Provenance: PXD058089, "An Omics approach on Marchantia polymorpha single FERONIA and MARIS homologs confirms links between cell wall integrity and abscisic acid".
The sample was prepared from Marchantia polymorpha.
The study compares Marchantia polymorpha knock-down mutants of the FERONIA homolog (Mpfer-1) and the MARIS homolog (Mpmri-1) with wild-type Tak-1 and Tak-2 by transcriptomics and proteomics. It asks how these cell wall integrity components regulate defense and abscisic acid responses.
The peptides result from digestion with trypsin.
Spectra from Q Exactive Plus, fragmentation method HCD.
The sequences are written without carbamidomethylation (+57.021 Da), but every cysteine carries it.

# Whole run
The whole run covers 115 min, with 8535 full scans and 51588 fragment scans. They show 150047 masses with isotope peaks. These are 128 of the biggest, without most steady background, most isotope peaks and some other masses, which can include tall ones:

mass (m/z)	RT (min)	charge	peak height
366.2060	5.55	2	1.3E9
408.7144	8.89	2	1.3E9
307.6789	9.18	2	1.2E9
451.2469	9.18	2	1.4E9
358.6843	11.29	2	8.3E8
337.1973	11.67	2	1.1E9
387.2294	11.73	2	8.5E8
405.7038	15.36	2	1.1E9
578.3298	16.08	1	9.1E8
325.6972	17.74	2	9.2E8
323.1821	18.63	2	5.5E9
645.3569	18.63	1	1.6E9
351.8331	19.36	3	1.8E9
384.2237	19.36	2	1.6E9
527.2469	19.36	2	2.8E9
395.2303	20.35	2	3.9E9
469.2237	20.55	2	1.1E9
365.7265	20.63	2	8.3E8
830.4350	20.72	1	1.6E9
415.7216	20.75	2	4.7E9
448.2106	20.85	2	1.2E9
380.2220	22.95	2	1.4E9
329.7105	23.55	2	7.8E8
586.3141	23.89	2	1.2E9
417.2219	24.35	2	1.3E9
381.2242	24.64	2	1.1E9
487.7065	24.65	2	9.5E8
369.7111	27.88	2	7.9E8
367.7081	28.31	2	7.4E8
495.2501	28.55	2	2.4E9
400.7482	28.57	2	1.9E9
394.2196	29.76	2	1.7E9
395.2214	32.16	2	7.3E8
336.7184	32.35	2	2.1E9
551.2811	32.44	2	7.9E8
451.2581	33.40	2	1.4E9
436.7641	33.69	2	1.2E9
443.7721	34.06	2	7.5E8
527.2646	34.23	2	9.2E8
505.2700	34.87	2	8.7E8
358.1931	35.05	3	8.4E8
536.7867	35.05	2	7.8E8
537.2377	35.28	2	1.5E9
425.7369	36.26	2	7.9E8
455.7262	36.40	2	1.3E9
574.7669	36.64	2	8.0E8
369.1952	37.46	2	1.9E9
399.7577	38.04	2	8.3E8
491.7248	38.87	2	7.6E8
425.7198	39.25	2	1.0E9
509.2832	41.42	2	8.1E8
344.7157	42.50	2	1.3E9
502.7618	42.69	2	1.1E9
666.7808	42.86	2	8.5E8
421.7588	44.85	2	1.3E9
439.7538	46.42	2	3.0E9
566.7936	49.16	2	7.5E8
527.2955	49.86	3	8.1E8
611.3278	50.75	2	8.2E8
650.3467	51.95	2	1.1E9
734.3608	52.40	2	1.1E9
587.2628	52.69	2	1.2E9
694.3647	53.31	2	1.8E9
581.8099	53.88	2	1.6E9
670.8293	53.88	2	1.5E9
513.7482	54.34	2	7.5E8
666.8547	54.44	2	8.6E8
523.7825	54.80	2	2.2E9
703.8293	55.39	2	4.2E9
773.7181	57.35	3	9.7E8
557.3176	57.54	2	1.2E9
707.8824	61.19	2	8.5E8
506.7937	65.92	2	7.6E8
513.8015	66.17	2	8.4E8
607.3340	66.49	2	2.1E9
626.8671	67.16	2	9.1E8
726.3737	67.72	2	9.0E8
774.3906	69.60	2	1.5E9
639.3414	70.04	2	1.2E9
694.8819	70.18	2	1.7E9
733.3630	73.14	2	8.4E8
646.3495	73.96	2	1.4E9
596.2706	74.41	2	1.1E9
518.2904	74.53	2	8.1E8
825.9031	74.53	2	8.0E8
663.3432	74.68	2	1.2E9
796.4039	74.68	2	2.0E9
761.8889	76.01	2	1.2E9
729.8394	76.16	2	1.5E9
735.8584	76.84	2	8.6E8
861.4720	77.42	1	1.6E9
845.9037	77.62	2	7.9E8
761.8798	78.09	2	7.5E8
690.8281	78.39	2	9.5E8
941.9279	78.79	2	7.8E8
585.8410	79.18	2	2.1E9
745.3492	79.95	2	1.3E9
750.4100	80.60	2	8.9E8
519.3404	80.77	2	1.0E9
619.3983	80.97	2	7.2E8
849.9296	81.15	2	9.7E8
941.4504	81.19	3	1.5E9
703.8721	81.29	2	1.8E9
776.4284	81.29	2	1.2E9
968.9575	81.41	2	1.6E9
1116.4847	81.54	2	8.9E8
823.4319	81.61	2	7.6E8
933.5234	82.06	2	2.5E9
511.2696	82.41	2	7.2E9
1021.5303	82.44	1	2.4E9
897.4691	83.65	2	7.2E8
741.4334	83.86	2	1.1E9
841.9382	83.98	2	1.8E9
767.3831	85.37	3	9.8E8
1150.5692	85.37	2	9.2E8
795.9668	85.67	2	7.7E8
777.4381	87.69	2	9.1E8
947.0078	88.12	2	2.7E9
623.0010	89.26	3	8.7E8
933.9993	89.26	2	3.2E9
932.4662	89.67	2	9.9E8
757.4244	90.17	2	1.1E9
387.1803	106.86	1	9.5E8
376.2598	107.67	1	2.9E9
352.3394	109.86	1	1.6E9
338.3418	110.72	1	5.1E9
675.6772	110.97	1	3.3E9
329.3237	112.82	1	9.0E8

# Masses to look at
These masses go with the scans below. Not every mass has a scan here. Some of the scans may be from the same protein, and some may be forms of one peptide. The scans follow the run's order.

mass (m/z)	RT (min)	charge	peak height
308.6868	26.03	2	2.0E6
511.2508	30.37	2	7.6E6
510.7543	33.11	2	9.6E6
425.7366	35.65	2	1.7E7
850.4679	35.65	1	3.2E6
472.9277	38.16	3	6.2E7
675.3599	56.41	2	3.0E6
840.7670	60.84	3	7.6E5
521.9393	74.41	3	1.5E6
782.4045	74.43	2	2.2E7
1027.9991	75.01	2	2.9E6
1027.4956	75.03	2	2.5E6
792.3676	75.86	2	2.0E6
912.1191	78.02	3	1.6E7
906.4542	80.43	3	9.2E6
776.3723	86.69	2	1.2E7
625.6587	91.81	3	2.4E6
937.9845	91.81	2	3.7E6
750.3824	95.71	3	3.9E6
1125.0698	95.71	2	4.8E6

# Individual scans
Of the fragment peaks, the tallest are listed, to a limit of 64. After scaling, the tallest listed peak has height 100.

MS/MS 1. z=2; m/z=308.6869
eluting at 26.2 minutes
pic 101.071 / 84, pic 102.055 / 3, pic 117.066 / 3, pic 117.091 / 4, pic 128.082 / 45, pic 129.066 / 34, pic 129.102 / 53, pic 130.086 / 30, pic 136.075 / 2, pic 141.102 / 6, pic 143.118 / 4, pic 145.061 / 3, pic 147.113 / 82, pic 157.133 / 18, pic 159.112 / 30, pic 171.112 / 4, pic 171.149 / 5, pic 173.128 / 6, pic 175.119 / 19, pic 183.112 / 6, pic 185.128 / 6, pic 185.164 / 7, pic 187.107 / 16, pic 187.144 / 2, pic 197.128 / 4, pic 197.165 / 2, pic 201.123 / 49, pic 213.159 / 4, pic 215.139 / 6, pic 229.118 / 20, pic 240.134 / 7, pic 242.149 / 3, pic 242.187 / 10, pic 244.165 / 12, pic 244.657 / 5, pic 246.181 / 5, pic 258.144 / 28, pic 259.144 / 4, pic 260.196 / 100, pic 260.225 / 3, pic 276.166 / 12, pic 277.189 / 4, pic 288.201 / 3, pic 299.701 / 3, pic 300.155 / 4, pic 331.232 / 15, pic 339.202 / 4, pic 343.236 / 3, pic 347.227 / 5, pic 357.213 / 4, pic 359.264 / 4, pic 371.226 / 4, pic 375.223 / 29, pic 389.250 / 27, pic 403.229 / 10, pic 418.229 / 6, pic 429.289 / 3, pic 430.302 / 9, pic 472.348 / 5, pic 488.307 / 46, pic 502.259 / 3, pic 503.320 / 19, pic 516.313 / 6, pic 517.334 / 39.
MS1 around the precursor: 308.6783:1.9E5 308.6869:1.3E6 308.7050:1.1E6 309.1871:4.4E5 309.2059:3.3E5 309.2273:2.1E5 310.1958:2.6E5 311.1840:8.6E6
Peak annotations: -
Proposed peptides: unassigned

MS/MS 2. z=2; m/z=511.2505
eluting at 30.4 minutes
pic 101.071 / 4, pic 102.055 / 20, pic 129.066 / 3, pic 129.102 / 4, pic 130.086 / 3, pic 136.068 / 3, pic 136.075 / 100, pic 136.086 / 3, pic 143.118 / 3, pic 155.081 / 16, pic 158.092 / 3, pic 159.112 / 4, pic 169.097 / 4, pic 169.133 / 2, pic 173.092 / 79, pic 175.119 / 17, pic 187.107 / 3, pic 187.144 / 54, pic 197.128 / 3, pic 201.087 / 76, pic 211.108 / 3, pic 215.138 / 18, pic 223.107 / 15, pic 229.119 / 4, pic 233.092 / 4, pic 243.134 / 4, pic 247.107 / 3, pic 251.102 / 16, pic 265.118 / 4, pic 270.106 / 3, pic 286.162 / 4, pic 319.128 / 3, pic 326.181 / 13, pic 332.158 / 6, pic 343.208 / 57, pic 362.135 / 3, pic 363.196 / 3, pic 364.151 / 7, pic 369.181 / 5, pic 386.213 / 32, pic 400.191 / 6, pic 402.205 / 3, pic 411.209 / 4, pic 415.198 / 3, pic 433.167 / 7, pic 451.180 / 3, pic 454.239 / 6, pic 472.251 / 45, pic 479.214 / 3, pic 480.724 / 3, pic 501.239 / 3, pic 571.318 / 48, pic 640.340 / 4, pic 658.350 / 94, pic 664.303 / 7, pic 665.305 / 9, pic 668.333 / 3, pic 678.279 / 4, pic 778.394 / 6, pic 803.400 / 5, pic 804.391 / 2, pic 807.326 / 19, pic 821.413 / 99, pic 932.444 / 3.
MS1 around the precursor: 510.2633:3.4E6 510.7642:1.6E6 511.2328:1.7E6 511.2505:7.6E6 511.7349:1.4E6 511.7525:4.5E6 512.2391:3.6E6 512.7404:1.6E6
Peak annotations:
m/z 175.119: y_1+ +R
m/z 343.208: y_3+ +PA
m/z 472.251: y_4+ +E
m/z 571.318: y_5+ +V
m/z 286.162: y_5++
m/z 658.350: y_6+ +S
m/z 821.413: y_7+ +Y
m/z 411.209: y_7++
m/z 201.087: b_2+ +AE
m/z 364.151: b_3+ +Y
m/z 451.180: b_4+ +S
m/z 158.092: y_1-NH3+
m/z 326.181: y_3-NH3+
m/z 454.239: y_4-H2O+
m/z 640.340: y_6-H2O+
m/z 803.400: y_7-H2O+
m/z 804.391: y_7-NH3+
m/z 402.205: y_7-H2O++
m/z 932.444: y_8-H2O+
m/z 433.167: b_4-H2O+
m/z 173.092: a_2+
m/z 159.112: internal-SV-CO
m/z 169.097: internal-PA
m/z 187.107: internal-SV
m/z 211.108: internal-VE-H2O
m/z 223.107: internal-YS-CO
m/z 229.119: internal-VE
m/z 233.092: internal-YS-H2O
m/z 251.102: internal-YS
m/z 479.214: internal-EYSV
m/z 102.055: imm E
m/z 136.075: imm Y
Proposed peptides:
1. AEYSVEPAR (0.99)
Protein: valine--tRNA ligase (AXG93_723s1110, A0A176VBH3)

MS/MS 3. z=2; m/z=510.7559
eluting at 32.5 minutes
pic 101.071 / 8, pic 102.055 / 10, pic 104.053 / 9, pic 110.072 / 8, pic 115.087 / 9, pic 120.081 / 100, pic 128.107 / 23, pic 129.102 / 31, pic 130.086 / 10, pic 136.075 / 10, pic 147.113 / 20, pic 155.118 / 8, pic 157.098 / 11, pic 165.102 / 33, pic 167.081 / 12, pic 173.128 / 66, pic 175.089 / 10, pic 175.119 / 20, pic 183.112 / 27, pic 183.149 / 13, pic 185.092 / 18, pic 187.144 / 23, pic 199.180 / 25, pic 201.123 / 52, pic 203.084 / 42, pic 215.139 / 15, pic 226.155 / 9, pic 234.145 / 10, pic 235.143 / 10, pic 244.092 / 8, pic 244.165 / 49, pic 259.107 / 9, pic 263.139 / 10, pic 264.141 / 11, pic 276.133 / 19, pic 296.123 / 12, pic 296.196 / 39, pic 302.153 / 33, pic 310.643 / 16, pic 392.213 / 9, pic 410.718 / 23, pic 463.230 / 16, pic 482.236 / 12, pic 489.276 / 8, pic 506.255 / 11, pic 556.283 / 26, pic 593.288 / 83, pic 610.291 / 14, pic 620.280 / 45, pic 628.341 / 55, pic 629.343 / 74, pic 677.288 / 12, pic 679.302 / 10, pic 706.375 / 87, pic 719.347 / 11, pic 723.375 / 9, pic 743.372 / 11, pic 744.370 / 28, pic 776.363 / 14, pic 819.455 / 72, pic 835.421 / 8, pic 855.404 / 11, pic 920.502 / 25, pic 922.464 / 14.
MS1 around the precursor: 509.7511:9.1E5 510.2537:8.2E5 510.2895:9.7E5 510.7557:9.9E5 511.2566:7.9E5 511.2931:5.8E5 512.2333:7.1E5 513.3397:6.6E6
Peak annotations:
m/z 175.119: y_1+ +R
m/z 620.280: y_6+
m/z 310.643: y_6++
m/z 719.347: y_7+ +V
m/z 203.084: b_2+ +MA
m/z 302.153: b_3+ +V
m/z 556.283: y_6-CH4SO+
m/z 175.089: a_2+
m/z 104.053: imm M
Proposed peptides:
1. MAVVPM(ox)SGGR (0.90)
Protein: valine--tRNA ligase (AXG93_723s1110, A0A176VBH3)
Another precursor seems to contribute: VTLISNSASK/2 at m/z 510.29, with y_1+ 147.113, b_2+ 201.123, y_2+ 234.145, y_4+ 392.213, y_5+ 506.255, y_6+ 593.288, y_7+ 706.375, y_8+ 819.455, y_9+ 920.502

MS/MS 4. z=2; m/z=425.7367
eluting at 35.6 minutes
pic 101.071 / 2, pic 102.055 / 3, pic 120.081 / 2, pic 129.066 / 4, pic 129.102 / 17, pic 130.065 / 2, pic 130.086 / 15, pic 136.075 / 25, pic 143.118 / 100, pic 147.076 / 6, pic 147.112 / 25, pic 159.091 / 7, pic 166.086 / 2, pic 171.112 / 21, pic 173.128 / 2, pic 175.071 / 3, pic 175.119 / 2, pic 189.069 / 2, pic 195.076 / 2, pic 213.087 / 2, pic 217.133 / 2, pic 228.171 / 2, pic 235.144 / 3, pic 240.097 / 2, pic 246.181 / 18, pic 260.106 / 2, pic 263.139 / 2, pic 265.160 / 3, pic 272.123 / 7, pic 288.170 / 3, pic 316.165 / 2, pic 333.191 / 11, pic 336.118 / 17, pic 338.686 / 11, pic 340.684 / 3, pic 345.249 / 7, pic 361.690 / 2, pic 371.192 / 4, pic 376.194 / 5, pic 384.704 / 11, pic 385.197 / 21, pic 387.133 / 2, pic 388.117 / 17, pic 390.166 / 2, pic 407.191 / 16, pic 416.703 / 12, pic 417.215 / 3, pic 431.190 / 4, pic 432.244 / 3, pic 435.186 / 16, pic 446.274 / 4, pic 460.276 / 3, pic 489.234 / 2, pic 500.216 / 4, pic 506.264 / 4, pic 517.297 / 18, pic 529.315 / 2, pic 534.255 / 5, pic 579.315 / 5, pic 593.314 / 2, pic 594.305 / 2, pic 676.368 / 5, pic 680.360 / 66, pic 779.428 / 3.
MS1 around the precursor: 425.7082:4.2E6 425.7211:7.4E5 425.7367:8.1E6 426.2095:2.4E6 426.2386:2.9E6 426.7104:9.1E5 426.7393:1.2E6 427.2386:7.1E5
Peak annotations:
m/z 147.112: y_1+ +K
m/z 246.181: y_2+ +V
m/z 345.249: y_3+ +V
m/z 460.276: y_4+ +D
m/z 517.297: y_5+ +G
m/z 680.360: y_6+ +Y
m/z 340.684: y_6++
m/z 779.428: y_7+ +V
m/z 171.112: b_2+ +AV
m/z 129.102: y_1-H2O+
m/z 130.086: y_1-NH3+
m/z 228.171: y_2-H2O+
m/z 316.165: b_3-H2O+
m/z 143.118: a_2+
m/z 235.144: internal-VY-CO
m/z 263.139: internal-VY
m/z 336.118: internal-YGD
m/z 371.192: internal-GDVV
m/z 435.186: internal-VYGD
m/z 136.075: imm Y
Proposed peptides:
1. AVYGDVVK (0.99)
Protein: valine--tRNA ligase (AXG93_723s1110, A0A176VBH3)
Another precursor seems to contribute: SSPFGEVK/2 at m/z 425.72, with b_2+ 175.071, b_3+ 272.123, y_4+ 432.244, y_5+ 579.315, y_6+ 676.368

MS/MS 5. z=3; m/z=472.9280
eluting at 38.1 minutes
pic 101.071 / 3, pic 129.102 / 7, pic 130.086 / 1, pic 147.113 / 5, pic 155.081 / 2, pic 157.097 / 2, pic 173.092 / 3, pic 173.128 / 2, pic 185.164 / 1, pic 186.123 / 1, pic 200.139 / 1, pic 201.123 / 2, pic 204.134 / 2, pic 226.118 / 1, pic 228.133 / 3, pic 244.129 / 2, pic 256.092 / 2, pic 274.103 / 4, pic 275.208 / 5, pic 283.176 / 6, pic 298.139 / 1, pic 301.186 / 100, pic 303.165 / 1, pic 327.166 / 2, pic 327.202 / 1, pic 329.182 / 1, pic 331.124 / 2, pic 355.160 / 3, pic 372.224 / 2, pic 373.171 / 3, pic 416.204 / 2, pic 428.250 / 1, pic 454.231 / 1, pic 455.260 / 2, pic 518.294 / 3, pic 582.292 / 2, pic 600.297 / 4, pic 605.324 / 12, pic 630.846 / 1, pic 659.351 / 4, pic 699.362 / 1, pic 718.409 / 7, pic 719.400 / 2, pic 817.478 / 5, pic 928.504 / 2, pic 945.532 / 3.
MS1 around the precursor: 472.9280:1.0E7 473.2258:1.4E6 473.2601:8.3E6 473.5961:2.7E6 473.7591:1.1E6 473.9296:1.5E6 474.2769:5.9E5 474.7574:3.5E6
Peak annotations:
m/z 147.113: y_1+ +K
m/z 275.208: y_2+ +K
m/z 518.294: y_5+ +GAD
m/z 605.324: y_6+ +S
m/z 303.165: y_6++
m/z 718.409: y_7+ +I
m/z 817.478: y_8+ +V
m/z 945.532: y_9+ +Q
m/z 630.846: y_12++ +DTV
m/z 659.351: y_13++ +G
m/z 157.097: b_2+ +VG
m/z 373.171: b_4+ +DT
m/z 600.297: b_6+ +VQ
m/z 699.362: b_7+ +V
m/z 130.086: y_1-NH3+
m/z 372.224: y_3-H2O+
m/z 928.504: y_9-NH3+
m/z 355.160: b_4-H2O+
m/z 454.231: b_5-H2O+
m/z 582.292: b_6-H2O+
m/z 129.102: a_2+
m/z 244.129: a_3+
m/z 256.092: internal-GDT-H2O
m/z 274.103: internal-GDT
m/z 327.202: internal-VQV
m/z 329.182: internal-TVQ
m/z 331.124: internal-SGAD
m/z 428.250: internal-TVQV
m/z 101.071: imm Q
Proposed peptides:
1. VGDTVQVISGADKK (0.99)
Protein: KOW domain-containing protein (AXG93_1440s1090, A0A176W331)

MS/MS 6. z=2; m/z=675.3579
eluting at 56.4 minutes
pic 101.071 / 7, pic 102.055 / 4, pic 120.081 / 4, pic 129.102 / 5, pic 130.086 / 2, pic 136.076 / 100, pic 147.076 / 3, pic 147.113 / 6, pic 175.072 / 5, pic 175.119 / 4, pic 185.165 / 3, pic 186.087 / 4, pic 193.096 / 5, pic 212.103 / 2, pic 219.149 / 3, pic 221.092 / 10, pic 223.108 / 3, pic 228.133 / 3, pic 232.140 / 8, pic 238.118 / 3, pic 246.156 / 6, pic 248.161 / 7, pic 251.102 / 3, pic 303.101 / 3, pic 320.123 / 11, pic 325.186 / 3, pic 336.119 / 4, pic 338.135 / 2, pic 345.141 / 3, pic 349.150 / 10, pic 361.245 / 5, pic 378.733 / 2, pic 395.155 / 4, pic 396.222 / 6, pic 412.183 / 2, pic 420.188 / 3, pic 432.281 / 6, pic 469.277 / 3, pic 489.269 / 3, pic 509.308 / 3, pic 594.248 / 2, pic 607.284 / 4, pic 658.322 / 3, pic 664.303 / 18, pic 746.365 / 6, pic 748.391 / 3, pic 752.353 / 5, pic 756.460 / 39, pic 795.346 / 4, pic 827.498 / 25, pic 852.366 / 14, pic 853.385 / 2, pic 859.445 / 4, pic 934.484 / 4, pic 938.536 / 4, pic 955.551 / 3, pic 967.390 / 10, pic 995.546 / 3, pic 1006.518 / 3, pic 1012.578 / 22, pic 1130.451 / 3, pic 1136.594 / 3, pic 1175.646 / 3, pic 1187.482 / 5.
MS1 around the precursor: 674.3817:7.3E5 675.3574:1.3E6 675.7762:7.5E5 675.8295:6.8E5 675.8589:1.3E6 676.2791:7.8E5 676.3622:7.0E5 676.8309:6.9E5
Peak annotations:
m/z 147.113: y_1+ +K
m/z 248.161: y_2+ +T
m/z 361.245: y_3+ +L
m/z 432.281: y_4+ +A
m/z 756.460: y_7+ +PNL
m/z 378.733: y_7++
m/z 827.498: y_8+ +A
m/z 955.551: y_9+ +Q
m/z 1012.578: y_10+ +G
m/z 1175.646: y_11+ +Y
m/z 175.072: b_2+ +SS
m/z 338.135: b_3+ +Y
m/z 395.155: b_4+ +G
m/z 594.248: b_6+ +QA
m/z 129.102: y_1-H2O+
m/z 130.086: y_1-NH3+
m/z 938.536: y_9-NH3+
m/z 469.277: y_9-H2O++
m/z 995.546: y_10-NH3+
m/z 320.123: b_3-H2O+
m/z 147.076: a_2+
m/z 186.087: internal-GQ
m/z 212.103: internal-PN
m/z 223.108: internal-SY-CO
m/z 228.133: internal-NL
m/z 251.102: internal-SY
m/z 325.186: internal-PNL
m/z 349.150: internal-YGQ
m/z 396.222: internal-APNL
m/z 420.188: internal-YGQA
m/z 509.308: internal-PNLAL
m/z 101.071: imm Q
m/z 136.076: imm Y
Proposed peptides:
1. SSYGQAPNLALTK (0.99)
Protein: Xyloglucan endotransglucosylase/hydrolase (AXG93_948s1030, A0A176VL51)
Another precursor seems to contribute: YGYDGMGPYDGR/2 at m/z 675.78, with y_1+ 175.119, b_2+ 221.092, y_2+ 232.140, y_5+ 607.284, y_6+ 664.303, y_7+ 795.346, y_8+ 852.366, y_9+ 967.390, y_10+ 1130.451, y_11+ 1187.482

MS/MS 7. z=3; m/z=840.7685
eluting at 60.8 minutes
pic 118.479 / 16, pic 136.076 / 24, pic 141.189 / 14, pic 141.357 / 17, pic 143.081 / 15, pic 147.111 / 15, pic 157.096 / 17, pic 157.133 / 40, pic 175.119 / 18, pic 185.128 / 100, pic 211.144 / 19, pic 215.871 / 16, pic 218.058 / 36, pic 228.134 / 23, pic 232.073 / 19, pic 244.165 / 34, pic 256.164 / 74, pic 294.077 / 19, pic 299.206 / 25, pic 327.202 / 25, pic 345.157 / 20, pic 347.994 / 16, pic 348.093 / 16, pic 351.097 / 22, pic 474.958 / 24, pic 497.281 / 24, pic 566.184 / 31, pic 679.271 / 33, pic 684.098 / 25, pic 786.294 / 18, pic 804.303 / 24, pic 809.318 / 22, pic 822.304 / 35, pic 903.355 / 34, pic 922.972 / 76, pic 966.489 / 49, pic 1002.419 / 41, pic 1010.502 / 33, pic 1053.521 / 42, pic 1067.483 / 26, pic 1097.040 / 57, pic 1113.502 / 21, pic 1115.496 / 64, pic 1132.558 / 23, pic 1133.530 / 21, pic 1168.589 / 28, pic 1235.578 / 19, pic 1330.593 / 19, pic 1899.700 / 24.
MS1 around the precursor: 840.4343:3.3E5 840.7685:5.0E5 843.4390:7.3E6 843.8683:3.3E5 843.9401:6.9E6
Peak annotations:
m/z 147.111: y_1+ +K
m/z 244.165: y_2+ +P
m/z 922.972: y_18++
m/z 966.489: y_19++ +S
m/z 1053.521: y_21++ +SS
m/z 1097.040: y_22++ +S
m/z 1132.558: y_23++ +A
m/z 185.128: b_2+ +IA
m/z 256.164: b_3+ +A
m/z 327.202: b_4+ +A
m/z 157.133: a_2+
m/z 299.206: a_4+
Proposed peptides:
1. IAAASSSSPSSVATSNESTGLKELPK via the M+1 peak (0.90)
Protein: valine--tRNA ligase (AXG93_723s1110, A0A176VBH3)

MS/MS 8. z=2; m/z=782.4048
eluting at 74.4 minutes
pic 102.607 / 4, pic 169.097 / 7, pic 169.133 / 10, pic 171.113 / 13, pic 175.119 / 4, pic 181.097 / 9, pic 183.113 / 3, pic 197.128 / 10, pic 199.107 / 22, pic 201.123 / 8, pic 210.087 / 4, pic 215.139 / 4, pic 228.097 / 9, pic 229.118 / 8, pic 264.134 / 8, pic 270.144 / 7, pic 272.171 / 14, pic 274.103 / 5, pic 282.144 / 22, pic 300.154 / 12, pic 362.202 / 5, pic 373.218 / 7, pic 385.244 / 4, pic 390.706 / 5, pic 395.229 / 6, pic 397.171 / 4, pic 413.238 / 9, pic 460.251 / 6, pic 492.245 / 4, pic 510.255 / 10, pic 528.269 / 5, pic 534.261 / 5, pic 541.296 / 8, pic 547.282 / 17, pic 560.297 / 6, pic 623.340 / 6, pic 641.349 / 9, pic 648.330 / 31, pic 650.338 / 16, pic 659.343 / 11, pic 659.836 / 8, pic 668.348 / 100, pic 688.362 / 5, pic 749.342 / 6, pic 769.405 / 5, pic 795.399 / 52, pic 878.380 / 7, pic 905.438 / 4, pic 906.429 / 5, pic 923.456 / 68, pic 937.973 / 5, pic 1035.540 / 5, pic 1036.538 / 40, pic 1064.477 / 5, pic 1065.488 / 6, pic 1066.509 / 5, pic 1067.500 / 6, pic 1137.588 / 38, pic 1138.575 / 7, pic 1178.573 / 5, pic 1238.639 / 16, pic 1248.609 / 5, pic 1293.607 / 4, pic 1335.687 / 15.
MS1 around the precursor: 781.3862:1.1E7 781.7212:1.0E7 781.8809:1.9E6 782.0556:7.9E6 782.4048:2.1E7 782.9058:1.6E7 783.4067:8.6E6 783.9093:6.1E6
Peak annotations:
m/z 175.119: y_1+ +R
m/z 272.171: y_2+ +P
m/z 373.218: y_3+ +T
m/z 460.251: y_4+ +S
m/z 547.282: y_5+ +S
m/z 648.330: y_6+ +T
m/z 795.399: y_7+ +F
m/z 923.456: y_8+ +Q
m/z 1036.538: y_9+ +L
m/z 1137.588: y_10+ +T
m/z 1238.639: y_11+ +T
m/z 1335.687: y_12+ +P
m/z 668.348: y_12++
m/z 229.118: b_2+ +LD
m/z 528.269: b_5+ +PTT
m/z 641.349: b_6+ +L
m/z 769.405: b_7+ +Q
m/z 905.438: y_8-H2O+
m/z 906.429: y_8-NH3+
m/z 560.297: y_10-H2O++
m/z 659.343: y_12-H2O++
m/z 659.836: y_12-NH3++
m/z 510.255: b_5-H2O+
m/z 623.340: b_6-H2O+
m/z 201.123: a_2+
m/z 171.113: internal-PT-CO
m/z 181.097: internal-PT-H2O
m/z 197.128: internal-TL-H2O
m/z 199.107: internal-PT
m/z 215.139: internal-TL
m/z 282.144: internal-PTT-H2O
m/z 300.154: internal-PTT
m/z 413.238: internal-PTTL
m/z 541.296: internal-PTTLQ
m/z 688.362: internal-PTTLQF
Proposed peptides:
1. LDPTTLQFTSSTPR (0.99)
Protein: valine--tRNA ligase (AXG93_723s1110, A0A176VBH3)
Another precursor seems to contribute: DGTPVISSSHAILSVESNADNTK/3 at m/z 781.39, with b_3+ 274.103, y_3+ 362.202, y_7+ 749.342, y_8+ 878.380, y_10+ 1064.477

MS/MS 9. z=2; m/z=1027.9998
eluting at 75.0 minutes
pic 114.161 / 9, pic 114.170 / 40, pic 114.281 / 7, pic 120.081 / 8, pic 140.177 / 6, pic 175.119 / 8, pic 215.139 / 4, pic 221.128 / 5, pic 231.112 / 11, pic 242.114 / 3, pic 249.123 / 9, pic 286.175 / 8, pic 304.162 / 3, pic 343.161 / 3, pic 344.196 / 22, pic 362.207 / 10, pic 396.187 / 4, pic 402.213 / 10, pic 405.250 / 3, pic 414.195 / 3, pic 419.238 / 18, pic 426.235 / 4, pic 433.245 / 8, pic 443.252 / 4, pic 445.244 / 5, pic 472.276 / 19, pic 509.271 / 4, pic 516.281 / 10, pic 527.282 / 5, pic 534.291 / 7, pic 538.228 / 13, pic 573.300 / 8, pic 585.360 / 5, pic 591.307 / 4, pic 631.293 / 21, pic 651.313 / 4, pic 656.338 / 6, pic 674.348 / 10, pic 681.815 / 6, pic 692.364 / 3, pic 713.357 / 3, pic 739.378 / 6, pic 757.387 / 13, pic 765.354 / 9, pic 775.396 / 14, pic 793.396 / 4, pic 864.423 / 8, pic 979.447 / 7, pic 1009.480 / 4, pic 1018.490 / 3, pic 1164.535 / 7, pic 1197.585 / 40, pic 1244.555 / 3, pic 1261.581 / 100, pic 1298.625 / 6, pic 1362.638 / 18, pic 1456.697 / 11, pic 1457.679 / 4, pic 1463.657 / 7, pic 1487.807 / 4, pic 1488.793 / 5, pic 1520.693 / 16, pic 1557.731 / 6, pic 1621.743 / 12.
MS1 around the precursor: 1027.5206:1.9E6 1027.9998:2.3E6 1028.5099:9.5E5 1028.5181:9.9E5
Peak annotations:
m/z 175.119: y_1+ +R
m/z 304.162: y_2+ +E
m/z 538.228: y_4+ +SM(ox)
m/z 651.313: y_5+ +L
m/z 765.354: y_6+ +N
m/z 864.423: y_7+ +V
m/z 979.447: y_8+ +D
m/z 1164.535: y_10+ +GQ
m/z 1261.581: y_11+ +P
m/z 631.293: y_11++
m/z 1362.638: y_12+ +T
m/z 681.815: y_12++
m/z 1463.657: y_13+ +T
m/z 1520.693: y_14+ +G
m/z 1621.743: y_15+ +T
m/z 249.123: b_2+ +FT
m/z 362.207: b_3+ +L
m/z 433.245: b_4+ +A
m/z 534.291: b_5+ +T
m/z 591.307: b_6+ +G
m/z 692.364: b_7+ +T
m/z 793.396: b_8+ +T
m/z 1197.585: y_11-CH4SO+
m/z 1244.555: y_11-NH3+
m/z 1298.625: y_12-CH4SO+
m/z 1456.697: y_14-CH4SO+
m/z 231.112: b_2-H2O+
m/z 344.196: b_3-H2O+
m/z 516.281: b_5-H2O+
m/z 573.300: b_6-H2O+
m/z 674.348: b_7-H2O+
m/z 775.396: b_8-H2O+
m/z 221.128: a_2+
m/z 405.250: a_4+
m/z 1018.490: prec-H2O++
m/z 215.139: internal-TL
m/z 286.175: internal-TLA
m/z 343.161: internal-QDV
m/z 120.081: imm F
Proposed peptides:
1. FTLATGTTPGQDVNLSM(ox)ER via the M+1 peak (0.99)
Protein: valine--tRNA ligase (AXG93_723s1110, A0A176VBH3)

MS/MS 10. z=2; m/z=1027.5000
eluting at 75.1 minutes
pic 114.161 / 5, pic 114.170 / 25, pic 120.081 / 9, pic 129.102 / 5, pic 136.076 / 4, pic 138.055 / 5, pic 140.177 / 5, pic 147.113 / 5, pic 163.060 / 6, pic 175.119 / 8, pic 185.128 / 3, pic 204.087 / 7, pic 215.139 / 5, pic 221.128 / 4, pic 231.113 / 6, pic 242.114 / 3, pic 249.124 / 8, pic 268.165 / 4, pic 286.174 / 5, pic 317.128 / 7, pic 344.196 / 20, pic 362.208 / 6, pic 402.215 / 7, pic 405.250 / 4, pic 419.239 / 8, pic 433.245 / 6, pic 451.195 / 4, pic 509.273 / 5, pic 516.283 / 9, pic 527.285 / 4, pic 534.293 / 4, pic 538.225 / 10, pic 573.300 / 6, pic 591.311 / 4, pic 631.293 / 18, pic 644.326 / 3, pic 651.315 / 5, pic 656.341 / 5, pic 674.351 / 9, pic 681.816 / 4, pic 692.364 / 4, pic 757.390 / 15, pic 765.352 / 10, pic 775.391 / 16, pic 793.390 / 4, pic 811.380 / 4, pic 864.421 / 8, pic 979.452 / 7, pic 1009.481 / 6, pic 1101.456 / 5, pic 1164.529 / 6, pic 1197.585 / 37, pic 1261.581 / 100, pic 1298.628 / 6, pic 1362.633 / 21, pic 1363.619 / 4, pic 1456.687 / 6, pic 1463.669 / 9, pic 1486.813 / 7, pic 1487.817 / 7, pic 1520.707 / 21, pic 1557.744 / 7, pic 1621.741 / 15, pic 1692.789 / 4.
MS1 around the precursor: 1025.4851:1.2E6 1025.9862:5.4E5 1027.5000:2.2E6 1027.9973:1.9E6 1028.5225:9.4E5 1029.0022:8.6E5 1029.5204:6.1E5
Peak annotations:
m/z 175.119: y_1+ +R
m/z 451.195: y_3+ +M(ox)E
m/z 538.225: y_4+ +S
m/z 651.315: y_5+ +L
m/z 765.352: y_6+ +N
m/z 864.421: y_7+ +V
m/z 979.452: y_8+ +D
m/z 1164.529: y_10+ +GQ
m/z 1261.581: y_11+ +P
m/z 631.293: y_11++
m/z 1362.633: y_12+ +T
m/z 681.816: y_12++
m/z 1463.669: y_13+ +T
m/z 1520.707: y_14+ +G
m/z 1621.741: y_15+ +T
m/z 811.380: y_15++
m/z 1692.789: y_16+ +A
m/z 249.124: b_2+ +FT
m/z 362.208: b_3+ +L
m/z 433.245: b_4+ +A
m/z 534.293: b_5+ +T
m/z 591.311: b_6+ +G
m/z 692.364: b_7+ +T
m/z 1197.585: y_11-CH4SO+
m/z 1298.628: y_12-CH4SO+
m/z 1557.744: y_15-CH4SO+
m/z 231.113: b_2-H2O+
m/z 344.196: b_3-H2O+
m/z 516.283: b_5-H2O+
m/z 573.300: b_6-H2O+
m/z 674.351: b_7-H2O+
m/z 775.391: b_8-H2O+
m/z 221.128: a_2+
m/z 405.250: a_4+
m/z 185.128: internal-LA
m/z 215.139: internal-TL
m/z 268.165: internal-TLA-H2O
m/z 286.174: internal-TLA
m/z 120.081: imm F
Proposed peptides:
1. FTLATGTTPGQDVNLSM(ox)ER (0.99)
Protein: valine--tRNA ligase (AXG93_723s1110, A0A176VBH3)

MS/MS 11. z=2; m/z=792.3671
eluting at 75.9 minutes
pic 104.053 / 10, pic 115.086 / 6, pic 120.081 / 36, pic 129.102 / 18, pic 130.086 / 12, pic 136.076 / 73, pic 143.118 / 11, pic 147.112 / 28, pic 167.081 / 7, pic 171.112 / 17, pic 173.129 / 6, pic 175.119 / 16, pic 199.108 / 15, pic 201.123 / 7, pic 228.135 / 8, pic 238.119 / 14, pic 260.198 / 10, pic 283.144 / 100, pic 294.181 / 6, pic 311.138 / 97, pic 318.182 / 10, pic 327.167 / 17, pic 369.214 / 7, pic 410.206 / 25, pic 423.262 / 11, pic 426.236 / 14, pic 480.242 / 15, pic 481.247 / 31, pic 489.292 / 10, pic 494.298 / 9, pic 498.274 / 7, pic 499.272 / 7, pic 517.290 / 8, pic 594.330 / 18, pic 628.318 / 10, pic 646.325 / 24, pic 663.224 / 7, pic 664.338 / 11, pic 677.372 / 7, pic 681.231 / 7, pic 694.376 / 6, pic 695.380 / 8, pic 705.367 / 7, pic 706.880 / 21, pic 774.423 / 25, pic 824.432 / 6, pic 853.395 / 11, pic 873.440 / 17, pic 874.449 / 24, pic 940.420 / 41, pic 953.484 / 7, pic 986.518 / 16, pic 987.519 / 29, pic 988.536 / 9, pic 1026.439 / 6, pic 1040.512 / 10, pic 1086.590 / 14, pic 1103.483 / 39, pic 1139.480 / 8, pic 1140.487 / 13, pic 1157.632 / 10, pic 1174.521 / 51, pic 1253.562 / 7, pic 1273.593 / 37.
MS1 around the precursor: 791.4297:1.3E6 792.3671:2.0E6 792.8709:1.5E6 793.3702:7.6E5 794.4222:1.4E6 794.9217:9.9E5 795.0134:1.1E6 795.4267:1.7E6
Peak annotations:
m/z 147.112: y_1+ +K
m/z 260.198: y_2+ +I
m/z 423.262: y_3+ +Y
m/z 494.298: y_4+ +A
m/z 853.395: y_7+ +EDD
m/z 940.420: y_8+ +S
m/z 1103.483: y_9+ +Y
m/z 1174.521: y_10+ +A
m/z 1273.593: y_11+ +V
m/z 311.138: b_2+ +YF
m/z 410.206: b_3+ +V
m/z 481.247: b_4+ +A
m/z 129.102: y_1-H2O+
m/z 130.086: y_1-NH3+
m/z 283.144: a_2+
m/z 143.118: internal-VA-CO
m/z 171.112: internal-VA
m/z 318.182: internal-FVA
m/z 120.081: imm F
m/z 136.076: imm Y
Proposed peptides:
1. YFVAYSEDDAYIK (0.99)
Protein: valine--tRNA ligase (AXG93_723s1110, A0A176VBH3)

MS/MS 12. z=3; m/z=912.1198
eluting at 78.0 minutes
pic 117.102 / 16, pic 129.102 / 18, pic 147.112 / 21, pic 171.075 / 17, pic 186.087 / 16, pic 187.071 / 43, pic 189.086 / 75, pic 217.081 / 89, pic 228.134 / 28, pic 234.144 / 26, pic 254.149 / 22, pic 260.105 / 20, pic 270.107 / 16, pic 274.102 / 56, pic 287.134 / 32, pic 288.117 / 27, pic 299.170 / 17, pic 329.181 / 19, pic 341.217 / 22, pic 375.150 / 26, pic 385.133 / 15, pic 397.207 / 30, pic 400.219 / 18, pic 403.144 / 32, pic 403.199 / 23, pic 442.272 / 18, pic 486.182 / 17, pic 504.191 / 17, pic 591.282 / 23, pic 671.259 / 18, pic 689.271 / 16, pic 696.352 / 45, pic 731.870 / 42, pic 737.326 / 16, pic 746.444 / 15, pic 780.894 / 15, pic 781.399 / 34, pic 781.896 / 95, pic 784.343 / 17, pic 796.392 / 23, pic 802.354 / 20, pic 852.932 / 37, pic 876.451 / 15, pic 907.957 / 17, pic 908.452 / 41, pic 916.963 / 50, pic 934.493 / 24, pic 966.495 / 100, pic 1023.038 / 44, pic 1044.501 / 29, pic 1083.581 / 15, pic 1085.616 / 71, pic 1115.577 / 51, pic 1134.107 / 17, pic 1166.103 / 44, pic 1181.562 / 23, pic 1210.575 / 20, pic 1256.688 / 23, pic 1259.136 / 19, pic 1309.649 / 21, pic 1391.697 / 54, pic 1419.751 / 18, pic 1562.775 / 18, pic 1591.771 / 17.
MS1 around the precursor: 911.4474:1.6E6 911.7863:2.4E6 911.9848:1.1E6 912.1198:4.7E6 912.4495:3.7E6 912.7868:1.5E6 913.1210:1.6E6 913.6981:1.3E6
Peak annotations:
m/z 147.112: y_1+ +K
m/z 234.144: y_2+ +S
m/z 397.207: y_3+ +Y
m/z 1044.501: y_9+
m/z 1181.562: y_10+ +H
m/z 591.282: y_10++
m/z 1391.697: y_12+ +PI
m/z 696.352: y_12++
m/z 731.870: y_13++ +A
m/z 1591.771: y_14+ +E
m/z 796.392: y_14++
m/z 852.932: y_15++ +I
m/z 916.963: y_16++ +Q
m/z 966.495: y_17++ +V
m/z 1023.038: y_18++ +I
m/z 1115.577: y_20++ +GQ
m/z 1166.103: y_21++ +T
m/z 1259.136: y_23++ +GE
m/z 217.081: b_2+ +SE
m/z 274.102: b_3+ +G
m/z 403.144: b_4+ +E
m/z 504.191: b_5+ +T
m/z 689.271: b_7+ +GQ
m/z 802.354: b_8+ +I
m/z 129.102: y_1-H2O+
m/z 907.957: y_16-H2O++
m/z 908.452: y_16-NH3++
m/z 934.493: y_17-CH4SO++
m/z 1083.581: y_20-CH4SO++
m/z 1134.107: y_21-CH4SO++
m/z 385.133: b_4-H2O+
m/z 486.182: b_5-H2O+
m/z 671.259: b_7-H2O+
m/z 784.343: b_8-H2O+
m/z 189.086: a_2+
m/z 375.150: a_4+
m/z 186.087: internal-GQ
m/z 187.071: internal-EG
m/z 228.134: internal-VQ
m/z 270.107: internal-GET-H2O
m/z 287.134: internal-TGQ
m/z 288.117: internal-GET
m/z 299.170: internal-GQI
m/z 341.217: internal-QIV
m/z 400.219: internal-TGQI
Proposed peptides:
1. SEGETGQIVQIEAPIHSSNVM(ox)LYSK via the M+1 peak (0.99)
Protein: KOW domain-containing protein (AXG93_1440s1090, A0A176W331)

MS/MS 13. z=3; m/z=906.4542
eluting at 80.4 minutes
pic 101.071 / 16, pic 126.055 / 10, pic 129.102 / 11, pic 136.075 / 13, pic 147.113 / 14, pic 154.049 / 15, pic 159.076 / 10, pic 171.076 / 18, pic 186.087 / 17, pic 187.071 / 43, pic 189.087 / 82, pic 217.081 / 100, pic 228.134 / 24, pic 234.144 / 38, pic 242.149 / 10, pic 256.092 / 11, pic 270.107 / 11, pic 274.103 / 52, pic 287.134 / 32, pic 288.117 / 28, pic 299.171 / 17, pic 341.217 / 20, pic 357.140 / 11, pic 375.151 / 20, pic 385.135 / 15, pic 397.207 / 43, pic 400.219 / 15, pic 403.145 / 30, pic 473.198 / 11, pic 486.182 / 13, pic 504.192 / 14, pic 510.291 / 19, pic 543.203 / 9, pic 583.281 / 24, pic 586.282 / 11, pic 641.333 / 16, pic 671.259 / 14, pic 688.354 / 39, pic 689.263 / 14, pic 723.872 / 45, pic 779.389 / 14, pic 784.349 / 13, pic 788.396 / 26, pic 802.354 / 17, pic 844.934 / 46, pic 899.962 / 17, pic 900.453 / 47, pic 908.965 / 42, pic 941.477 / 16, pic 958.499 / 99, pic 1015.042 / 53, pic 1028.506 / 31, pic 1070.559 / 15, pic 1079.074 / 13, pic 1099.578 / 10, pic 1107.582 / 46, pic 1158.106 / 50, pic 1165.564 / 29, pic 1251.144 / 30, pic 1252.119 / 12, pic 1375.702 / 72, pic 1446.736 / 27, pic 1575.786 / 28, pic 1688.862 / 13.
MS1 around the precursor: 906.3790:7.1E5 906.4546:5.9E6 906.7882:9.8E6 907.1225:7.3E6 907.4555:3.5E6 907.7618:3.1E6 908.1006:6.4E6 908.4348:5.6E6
Peak annotations:
m/z 147.113: y_1+ +K
m/z 234.144: y_2+ +S
m/z 397.207: y_3+ +Y
m/z 510.291: y_4+ +L
m/z 641.333: y_5+ +M
m/z 941.477: y_8+ +SNV
m/z 1028.506: y_9+ +S
m/z 1165.564: y_10+ +H
m/z 583.281: y_10++
m/z 1375.702: y_12+ +PI
m/z 688.354: y_12++
m/z 1446.736: y_13+ +A
m/z 723.872: y_13++
m/z 1575.786: y_14+ +E
m/z 788.396: y_14++
m/z 1688.862: y_15+ +I
m/z 844.934: y_15++
m/z 908.965: y_16++ +Q
m/z 958.499: y_17++ +V
m/z 1015.042: y_18++ +I
m/z 1079.074: y_19++ +Q
m/z 1107.582: y_20++ +G
m/z 1158.106: y_21++ +T
m/z 1251.144: y_23++ +GE
m/z 217.081: b_2+ +SE
m/z 274.103: b_3+ +G
m/z 403.145: b_4+ +E
m/z 504.192: b_5+ +T
m/z 802.354: b_8+ +GQI
m/z 129.102: y_1-H2O+
m/z 779.389: y_14-H2O++
m/z 899.962: y_16-H2O++
m/z 1070.559: y_19-NH3++
m/z 256.092: b_3-H2O+
m/z 385.135: b_4-H2O+
m/z 486.182: b_5-H2O+
m/z 543.203: b_6-H2O+
m/z 671.259: b_7-H2O+
m/z 784.349: b_8-H2O+
m/z 189.087: a_2+
m/z 375.151: a_4+
m/z 900.453: prec-H2O+++
m/z 159.076: internal-TG
m/z 186.087: internal-GQ
m/z 187.071: internal-EG
m/z 228.134: internal-VQ
m/z 242.149: internal-QI
m/z 270.107: internal-GET-H2O
m/z 287.134: internal-TGQ
m/z 288.117: internal-GET
m/z 299.171: internal-GQI
m/z 341.217: internal-QIV
m/z 400.219: internal-TGQI
m/z 101.071: imm Q
m/z 136.075: imm Y
Proposed peptides:
1. SEGETGQIVQIEAPIHSSNVMLYSK (0.99)
Protein: KOW domain-containing protein (AXG93_1440s1090, A0A176W331)

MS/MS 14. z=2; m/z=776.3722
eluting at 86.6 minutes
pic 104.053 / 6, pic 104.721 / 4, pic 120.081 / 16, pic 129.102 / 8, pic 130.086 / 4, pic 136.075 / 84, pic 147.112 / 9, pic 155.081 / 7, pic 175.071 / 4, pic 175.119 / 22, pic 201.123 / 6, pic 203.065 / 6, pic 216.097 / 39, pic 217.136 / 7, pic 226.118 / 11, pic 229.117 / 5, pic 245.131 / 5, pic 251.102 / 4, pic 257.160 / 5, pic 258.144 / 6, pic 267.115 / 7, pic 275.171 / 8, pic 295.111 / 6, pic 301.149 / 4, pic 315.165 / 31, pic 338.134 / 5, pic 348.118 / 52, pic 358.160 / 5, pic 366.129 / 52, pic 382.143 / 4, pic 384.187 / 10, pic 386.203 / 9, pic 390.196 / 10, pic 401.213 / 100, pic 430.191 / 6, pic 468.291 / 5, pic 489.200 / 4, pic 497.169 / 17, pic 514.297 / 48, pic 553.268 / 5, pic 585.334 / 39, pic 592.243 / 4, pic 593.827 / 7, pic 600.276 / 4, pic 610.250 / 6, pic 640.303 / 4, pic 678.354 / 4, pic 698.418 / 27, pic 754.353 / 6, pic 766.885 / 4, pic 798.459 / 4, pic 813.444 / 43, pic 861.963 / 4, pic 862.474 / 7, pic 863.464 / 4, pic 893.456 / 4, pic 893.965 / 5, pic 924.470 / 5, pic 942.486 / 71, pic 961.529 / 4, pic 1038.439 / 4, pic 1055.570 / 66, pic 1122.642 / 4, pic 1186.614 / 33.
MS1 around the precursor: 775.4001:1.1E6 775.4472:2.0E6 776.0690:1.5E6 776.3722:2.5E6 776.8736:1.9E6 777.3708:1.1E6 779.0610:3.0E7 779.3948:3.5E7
Peak annotations:
m/z 175.119: y_1+ +R
m/z 401.213: y_3+ +PE
m/z 514.297: y_4+ +L
m/z 585.334: y_5+ +A
m/z 698.418: y_6+ +L
m/z 813.444: y_7+ +D
m/z 942.486: y_8+ +E
m/z 1055.570: y_9+ +L
m/z 1186.614: y_10+ +M
m/z 203.065: b_2+ +DS
m/z 366.129: b_3+ +Y
m/z 497.169: b_4+ +M
m/z 610.250: b_5+ +L
m/z 1038.439: b_9+
m/z 384.187: y_3-NH3+
m/z 924.470: y_8-H2O+
m/z 348.118: b_3-H2O+
m/z 592.243: b_5-H2O+
m/z 175.071: a_2+
m/z 338.134: a_3+
m/z 201.123: internal-DL-CO
m/z 217.136: internal-ML-CO
m/z 229.117: internal-DL
m/z 245.131: internal-ML
m/z 251.102: internal-SY
m/z 267.115: internal-YM-CO
m/z 295.111: internal-YM
m/z 358.160: internal-LED
m/z 382.143: internal-SYM
m/z 489.200: internal-MLED
m/z 104.053: imm M
m/z 136.075: imm Y
Proposed peptides:
1. DSYMLEDLALPER (0.99)
Protein: valine--tRNA ligase (AXG93_723s1110, A0A176VBH3)

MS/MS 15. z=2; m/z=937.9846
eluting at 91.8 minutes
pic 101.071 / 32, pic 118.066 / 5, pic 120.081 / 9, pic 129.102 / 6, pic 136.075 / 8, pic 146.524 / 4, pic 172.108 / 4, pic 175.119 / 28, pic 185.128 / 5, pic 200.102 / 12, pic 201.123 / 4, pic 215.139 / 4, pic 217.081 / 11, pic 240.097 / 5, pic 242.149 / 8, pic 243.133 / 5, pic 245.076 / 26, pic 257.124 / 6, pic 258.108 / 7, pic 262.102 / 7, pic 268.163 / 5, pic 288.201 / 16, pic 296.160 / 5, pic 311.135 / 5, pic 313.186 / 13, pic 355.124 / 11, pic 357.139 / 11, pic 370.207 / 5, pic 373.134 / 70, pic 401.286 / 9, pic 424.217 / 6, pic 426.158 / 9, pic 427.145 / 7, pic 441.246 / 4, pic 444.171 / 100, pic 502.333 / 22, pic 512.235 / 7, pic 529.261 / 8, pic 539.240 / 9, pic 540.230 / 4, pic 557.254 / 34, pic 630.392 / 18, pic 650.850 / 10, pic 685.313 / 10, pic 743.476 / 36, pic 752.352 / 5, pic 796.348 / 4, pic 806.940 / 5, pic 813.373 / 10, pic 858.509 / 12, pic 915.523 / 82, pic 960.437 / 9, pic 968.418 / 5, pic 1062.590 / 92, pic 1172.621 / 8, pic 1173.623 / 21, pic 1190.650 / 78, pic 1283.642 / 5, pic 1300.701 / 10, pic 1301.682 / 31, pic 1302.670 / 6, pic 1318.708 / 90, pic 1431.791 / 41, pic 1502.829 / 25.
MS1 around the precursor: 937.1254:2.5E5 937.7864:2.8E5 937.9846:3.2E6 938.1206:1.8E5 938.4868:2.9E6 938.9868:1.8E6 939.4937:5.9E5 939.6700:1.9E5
Peak annotations:
m/z 175.119: y_1+ +R
m/z 288.201: y_2+ +I
m/z 401.286: y_3+ +L
m/z 502.333: y_4+ +T
m/z 630.392: y_5+ +Q
m/z 743.476: y_6+ +L
m/z 858.509: y_7+ +D
m/z 915.523: y_8+ +G
m/z 1062.590: y_9+ +F
m/z 1190.650: y_10+ +Q
m/z 1318.708: y_11+ +Q
m/z 1431.791: y_12+ +L
m/z 1502.829: y_13+ +A
m/z 245.076: b_2+ +DE
m/z 373.134: b_3+ +Q
m/z 444.171: b_4+ +A
m/z 557.254: b_5+ +L
m/z 685.313: b_6+ +Q
m/z 813.373: b_7+ +Q
m/z 960.437: b_8+ +F
m/z 1173.623: y_10-NH3+
m/z 1300.701: y_11-H2O+
m/z 1301.682: y_11-NH3+
m/z 650.850: y_11-H2O++
m/z 806.940: y_14-H2O++
m/z 355.124: b_3-H2O+
m/z 426.158: b_4-H2O+
m/z 427.145: b_4-NH3+
m/z 539.240: b_5-H2O+
m/z 540.230: b_5-NH3+
m/z 796.348: b_7-NH3+
m/z 217.081: a_2+
m/z 529.261: a_5+
m/z 172.108: internal-QA-CO
m/z 185.128: internal-AL
m/z 200.102: internal-QA
m/z 215.139: internal-TL
m/z 240.097: internal-EQ-H2O
m/z 242.149: internal-LQ
m/z 257.124: internal-QQ
m/z 258.108: internal-EQ
m/z 313.186: internal-QAL
m/z 370.207: internal-LQQ
m/z 441.246: internal-QALQ
m/z 101.071: imm Q
m/z 120.081: imm F
Proposed peptides:
1. DEQALQQFGDLQTLIR (0.99)
Protein: valine--tRNA ligase (AXG93_723s1110, A0A176VBH3)

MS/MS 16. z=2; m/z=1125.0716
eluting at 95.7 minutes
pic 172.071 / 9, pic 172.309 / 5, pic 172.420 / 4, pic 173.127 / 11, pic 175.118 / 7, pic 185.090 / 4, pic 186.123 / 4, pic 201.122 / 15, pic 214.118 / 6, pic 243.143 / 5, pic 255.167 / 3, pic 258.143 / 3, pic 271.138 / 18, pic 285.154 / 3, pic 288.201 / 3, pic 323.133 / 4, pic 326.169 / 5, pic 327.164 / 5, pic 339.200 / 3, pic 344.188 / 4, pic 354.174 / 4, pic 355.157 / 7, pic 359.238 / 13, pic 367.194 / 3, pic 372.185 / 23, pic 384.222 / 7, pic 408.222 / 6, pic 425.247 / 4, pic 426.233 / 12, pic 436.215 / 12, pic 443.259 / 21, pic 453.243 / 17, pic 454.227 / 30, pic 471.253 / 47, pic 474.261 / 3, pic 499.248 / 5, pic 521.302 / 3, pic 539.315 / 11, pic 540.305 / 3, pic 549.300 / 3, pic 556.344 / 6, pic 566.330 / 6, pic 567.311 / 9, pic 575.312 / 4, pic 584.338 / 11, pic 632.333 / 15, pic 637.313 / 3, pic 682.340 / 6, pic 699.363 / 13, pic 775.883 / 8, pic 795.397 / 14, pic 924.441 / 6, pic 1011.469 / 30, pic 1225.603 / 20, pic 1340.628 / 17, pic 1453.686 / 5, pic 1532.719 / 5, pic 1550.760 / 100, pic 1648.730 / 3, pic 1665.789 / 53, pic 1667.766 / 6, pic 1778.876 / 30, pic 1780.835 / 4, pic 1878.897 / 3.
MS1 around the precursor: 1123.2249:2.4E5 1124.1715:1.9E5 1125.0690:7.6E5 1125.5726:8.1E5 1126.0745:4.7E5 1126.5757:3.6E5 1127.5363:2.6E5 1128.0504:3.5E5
Peak annotations:
m/z 175.118: y_1+ +R
m/z 288.201: y_2+ +L
m/z 359.238: y_3+ +A
m/z 474.261: y_4+ +D
m/z 575.312: y_5+ +T
m/z 632.333: y_6+ +G
m/z 795.397: y_7+ +Y
m/z 924.441: y_8+ +E
m/z 1011.469: y_9+ +S
m/z 1225.603: y_11+ +TI
m/z 1340.628: y_12+ +D
m/z 1550.760: y_14+ +PL
m/z 775.883: y_14++
m/z 1665.789: y_15+ +D
m/z 1778.876: y_16+ +I
m/z 201.122: b_2+ +SL
m/z 258.143: b_3+ +G
m/z 372.185: b_4+ +N
m/z 471.253: b_5+ +V
m/z 584.338: b_6+ +I
m/z 699.363: b_7+ +D
m/z 354.174: b_4-H2O+
m/z 355.157: b_4-NH3+
m/z 453.243: b_5-H2O+
m/z 454.227: b_5-NH3+
m/z 566.330: b_6-H2O+
m/z 567.311: b_6-NH3+
m/z 682.340: b_7-NH3+
m/z 173.127: a_2+
m/z 344.188: a_4+
m/z 443.259: a_5+
m/z 556.344: a_6+
m/z 172.071: internal-GN
m/z 186.123: internal-NV-CO
m/z 214.118: internal-NV
m/z 271.138: internal-GNV
m/z 285.154: internal-LGN
m/z 326.169: internal-IDP
m/z 384.222: internal-LGNV
Proposed peptides:
1. SLGNVIDPLDTISEYGTDALR (0.99)
Protein: valine--tRNA ligase (AXG93_723s1110, A0A176VBH3)

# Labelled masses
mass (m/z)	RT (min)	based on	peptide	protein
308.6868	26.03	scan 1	unknown	-
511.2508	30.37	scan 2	AEYSVEPAR	valine--tRNA ligase (A0A176VBH3)
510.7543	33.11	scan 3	MAVVPM(ox)SGGR	valine--tRNA ligase (A0A176VBH3)
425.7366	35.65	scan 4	AVYGDVVK	valine--tRNA ligase (A0A176VBH3)
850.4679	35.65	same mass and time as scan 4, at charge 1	AVYGDVVK	valine--tRNA ligase (A0A176VBH3)
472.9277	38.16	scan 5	VGDTVQVISGADKK	KOW domain-containing protein (A0A176W331)
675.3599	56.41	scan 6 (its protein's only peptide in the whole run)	SSYGQAPNLALTK	Xyloglucan endotransglucosylase/hydrolase (A0A176VL51) (rests on one peptide)
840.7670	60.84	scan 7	IAAASSSSPSSVATSNESTGLKELPK via the M+1 peak	valine--tRNA ligase (A0A176VBH3)
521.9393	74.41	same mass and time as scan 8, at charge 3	LDPTTLQFTSSTPR	valine--tRNA ligase (A0A176VBH3)
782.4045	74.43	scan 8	LDPTTLQFTSSTPR	valine--tRNA ligase (A0A176VBH3)
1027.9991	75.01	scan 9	FTLATGTTPGQDVNLSM(ox)ER via the M+1 peak	valine--tRNA ligase (A0A176VBH3)
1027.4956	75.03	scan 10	FTLATGTTPGQDVNLSM(ox)ER	valine--tRNA ligase (A0A176VBH3)
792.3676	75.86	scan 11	YFVAYSEDDAYIK	valine--tRNA ligase (A0A176VBH3)
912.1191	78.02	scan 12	SEGETGQIVQIEAPIHSSNVM(ox)LYSK via the M+1 peak	KOW domain-containing protein (A0A176W331)
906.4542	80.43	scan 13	SEGETGQIVQIEAPIHSSNVMLYSK	KOW domain-containing protein (A0A176W331)
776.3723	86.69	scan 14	DSYMLEDLALPER	valine--tRNA ligase (A0A176VBH3)
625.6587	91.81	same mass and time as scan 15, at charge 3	DEQALQQFGDLQTLIR	valine--tRNA ligase (A0A176VBH3)
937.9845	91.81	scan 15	DEQALQQFGDLQTLIR	valine--tRNA ligase (A0A176VBH3)
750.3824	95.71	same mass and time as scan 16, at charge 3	SLGNVIDPLDTISEYGTDALR	valine--tRNA ligase (A0A176VBH3)
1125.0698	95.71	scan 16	SLGNVIDPLDTISEYGTDALR	valine--tRNA ligase (A0A176VBH3)

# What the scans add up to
- Scans 2, 3, 4, 7, 8, 9, 10, 11, 14, 15 and 16: 10 peptides of valine--tRNA ligase (AXG93_723s1110, A0A176VBH3). These scans cover residues 113-138, 360-369, 544-556, 559-566, 648-687, 726-738, 849-864, 871-879 and 908-921 of its 1019 residues.
- Scans 5, 12 and 13: 2 peptides of KOW domain-containing protein (AXG93_1440s1090, A0A176W331). These scans cover residues 120-133 and 164-188 of its 236 residues.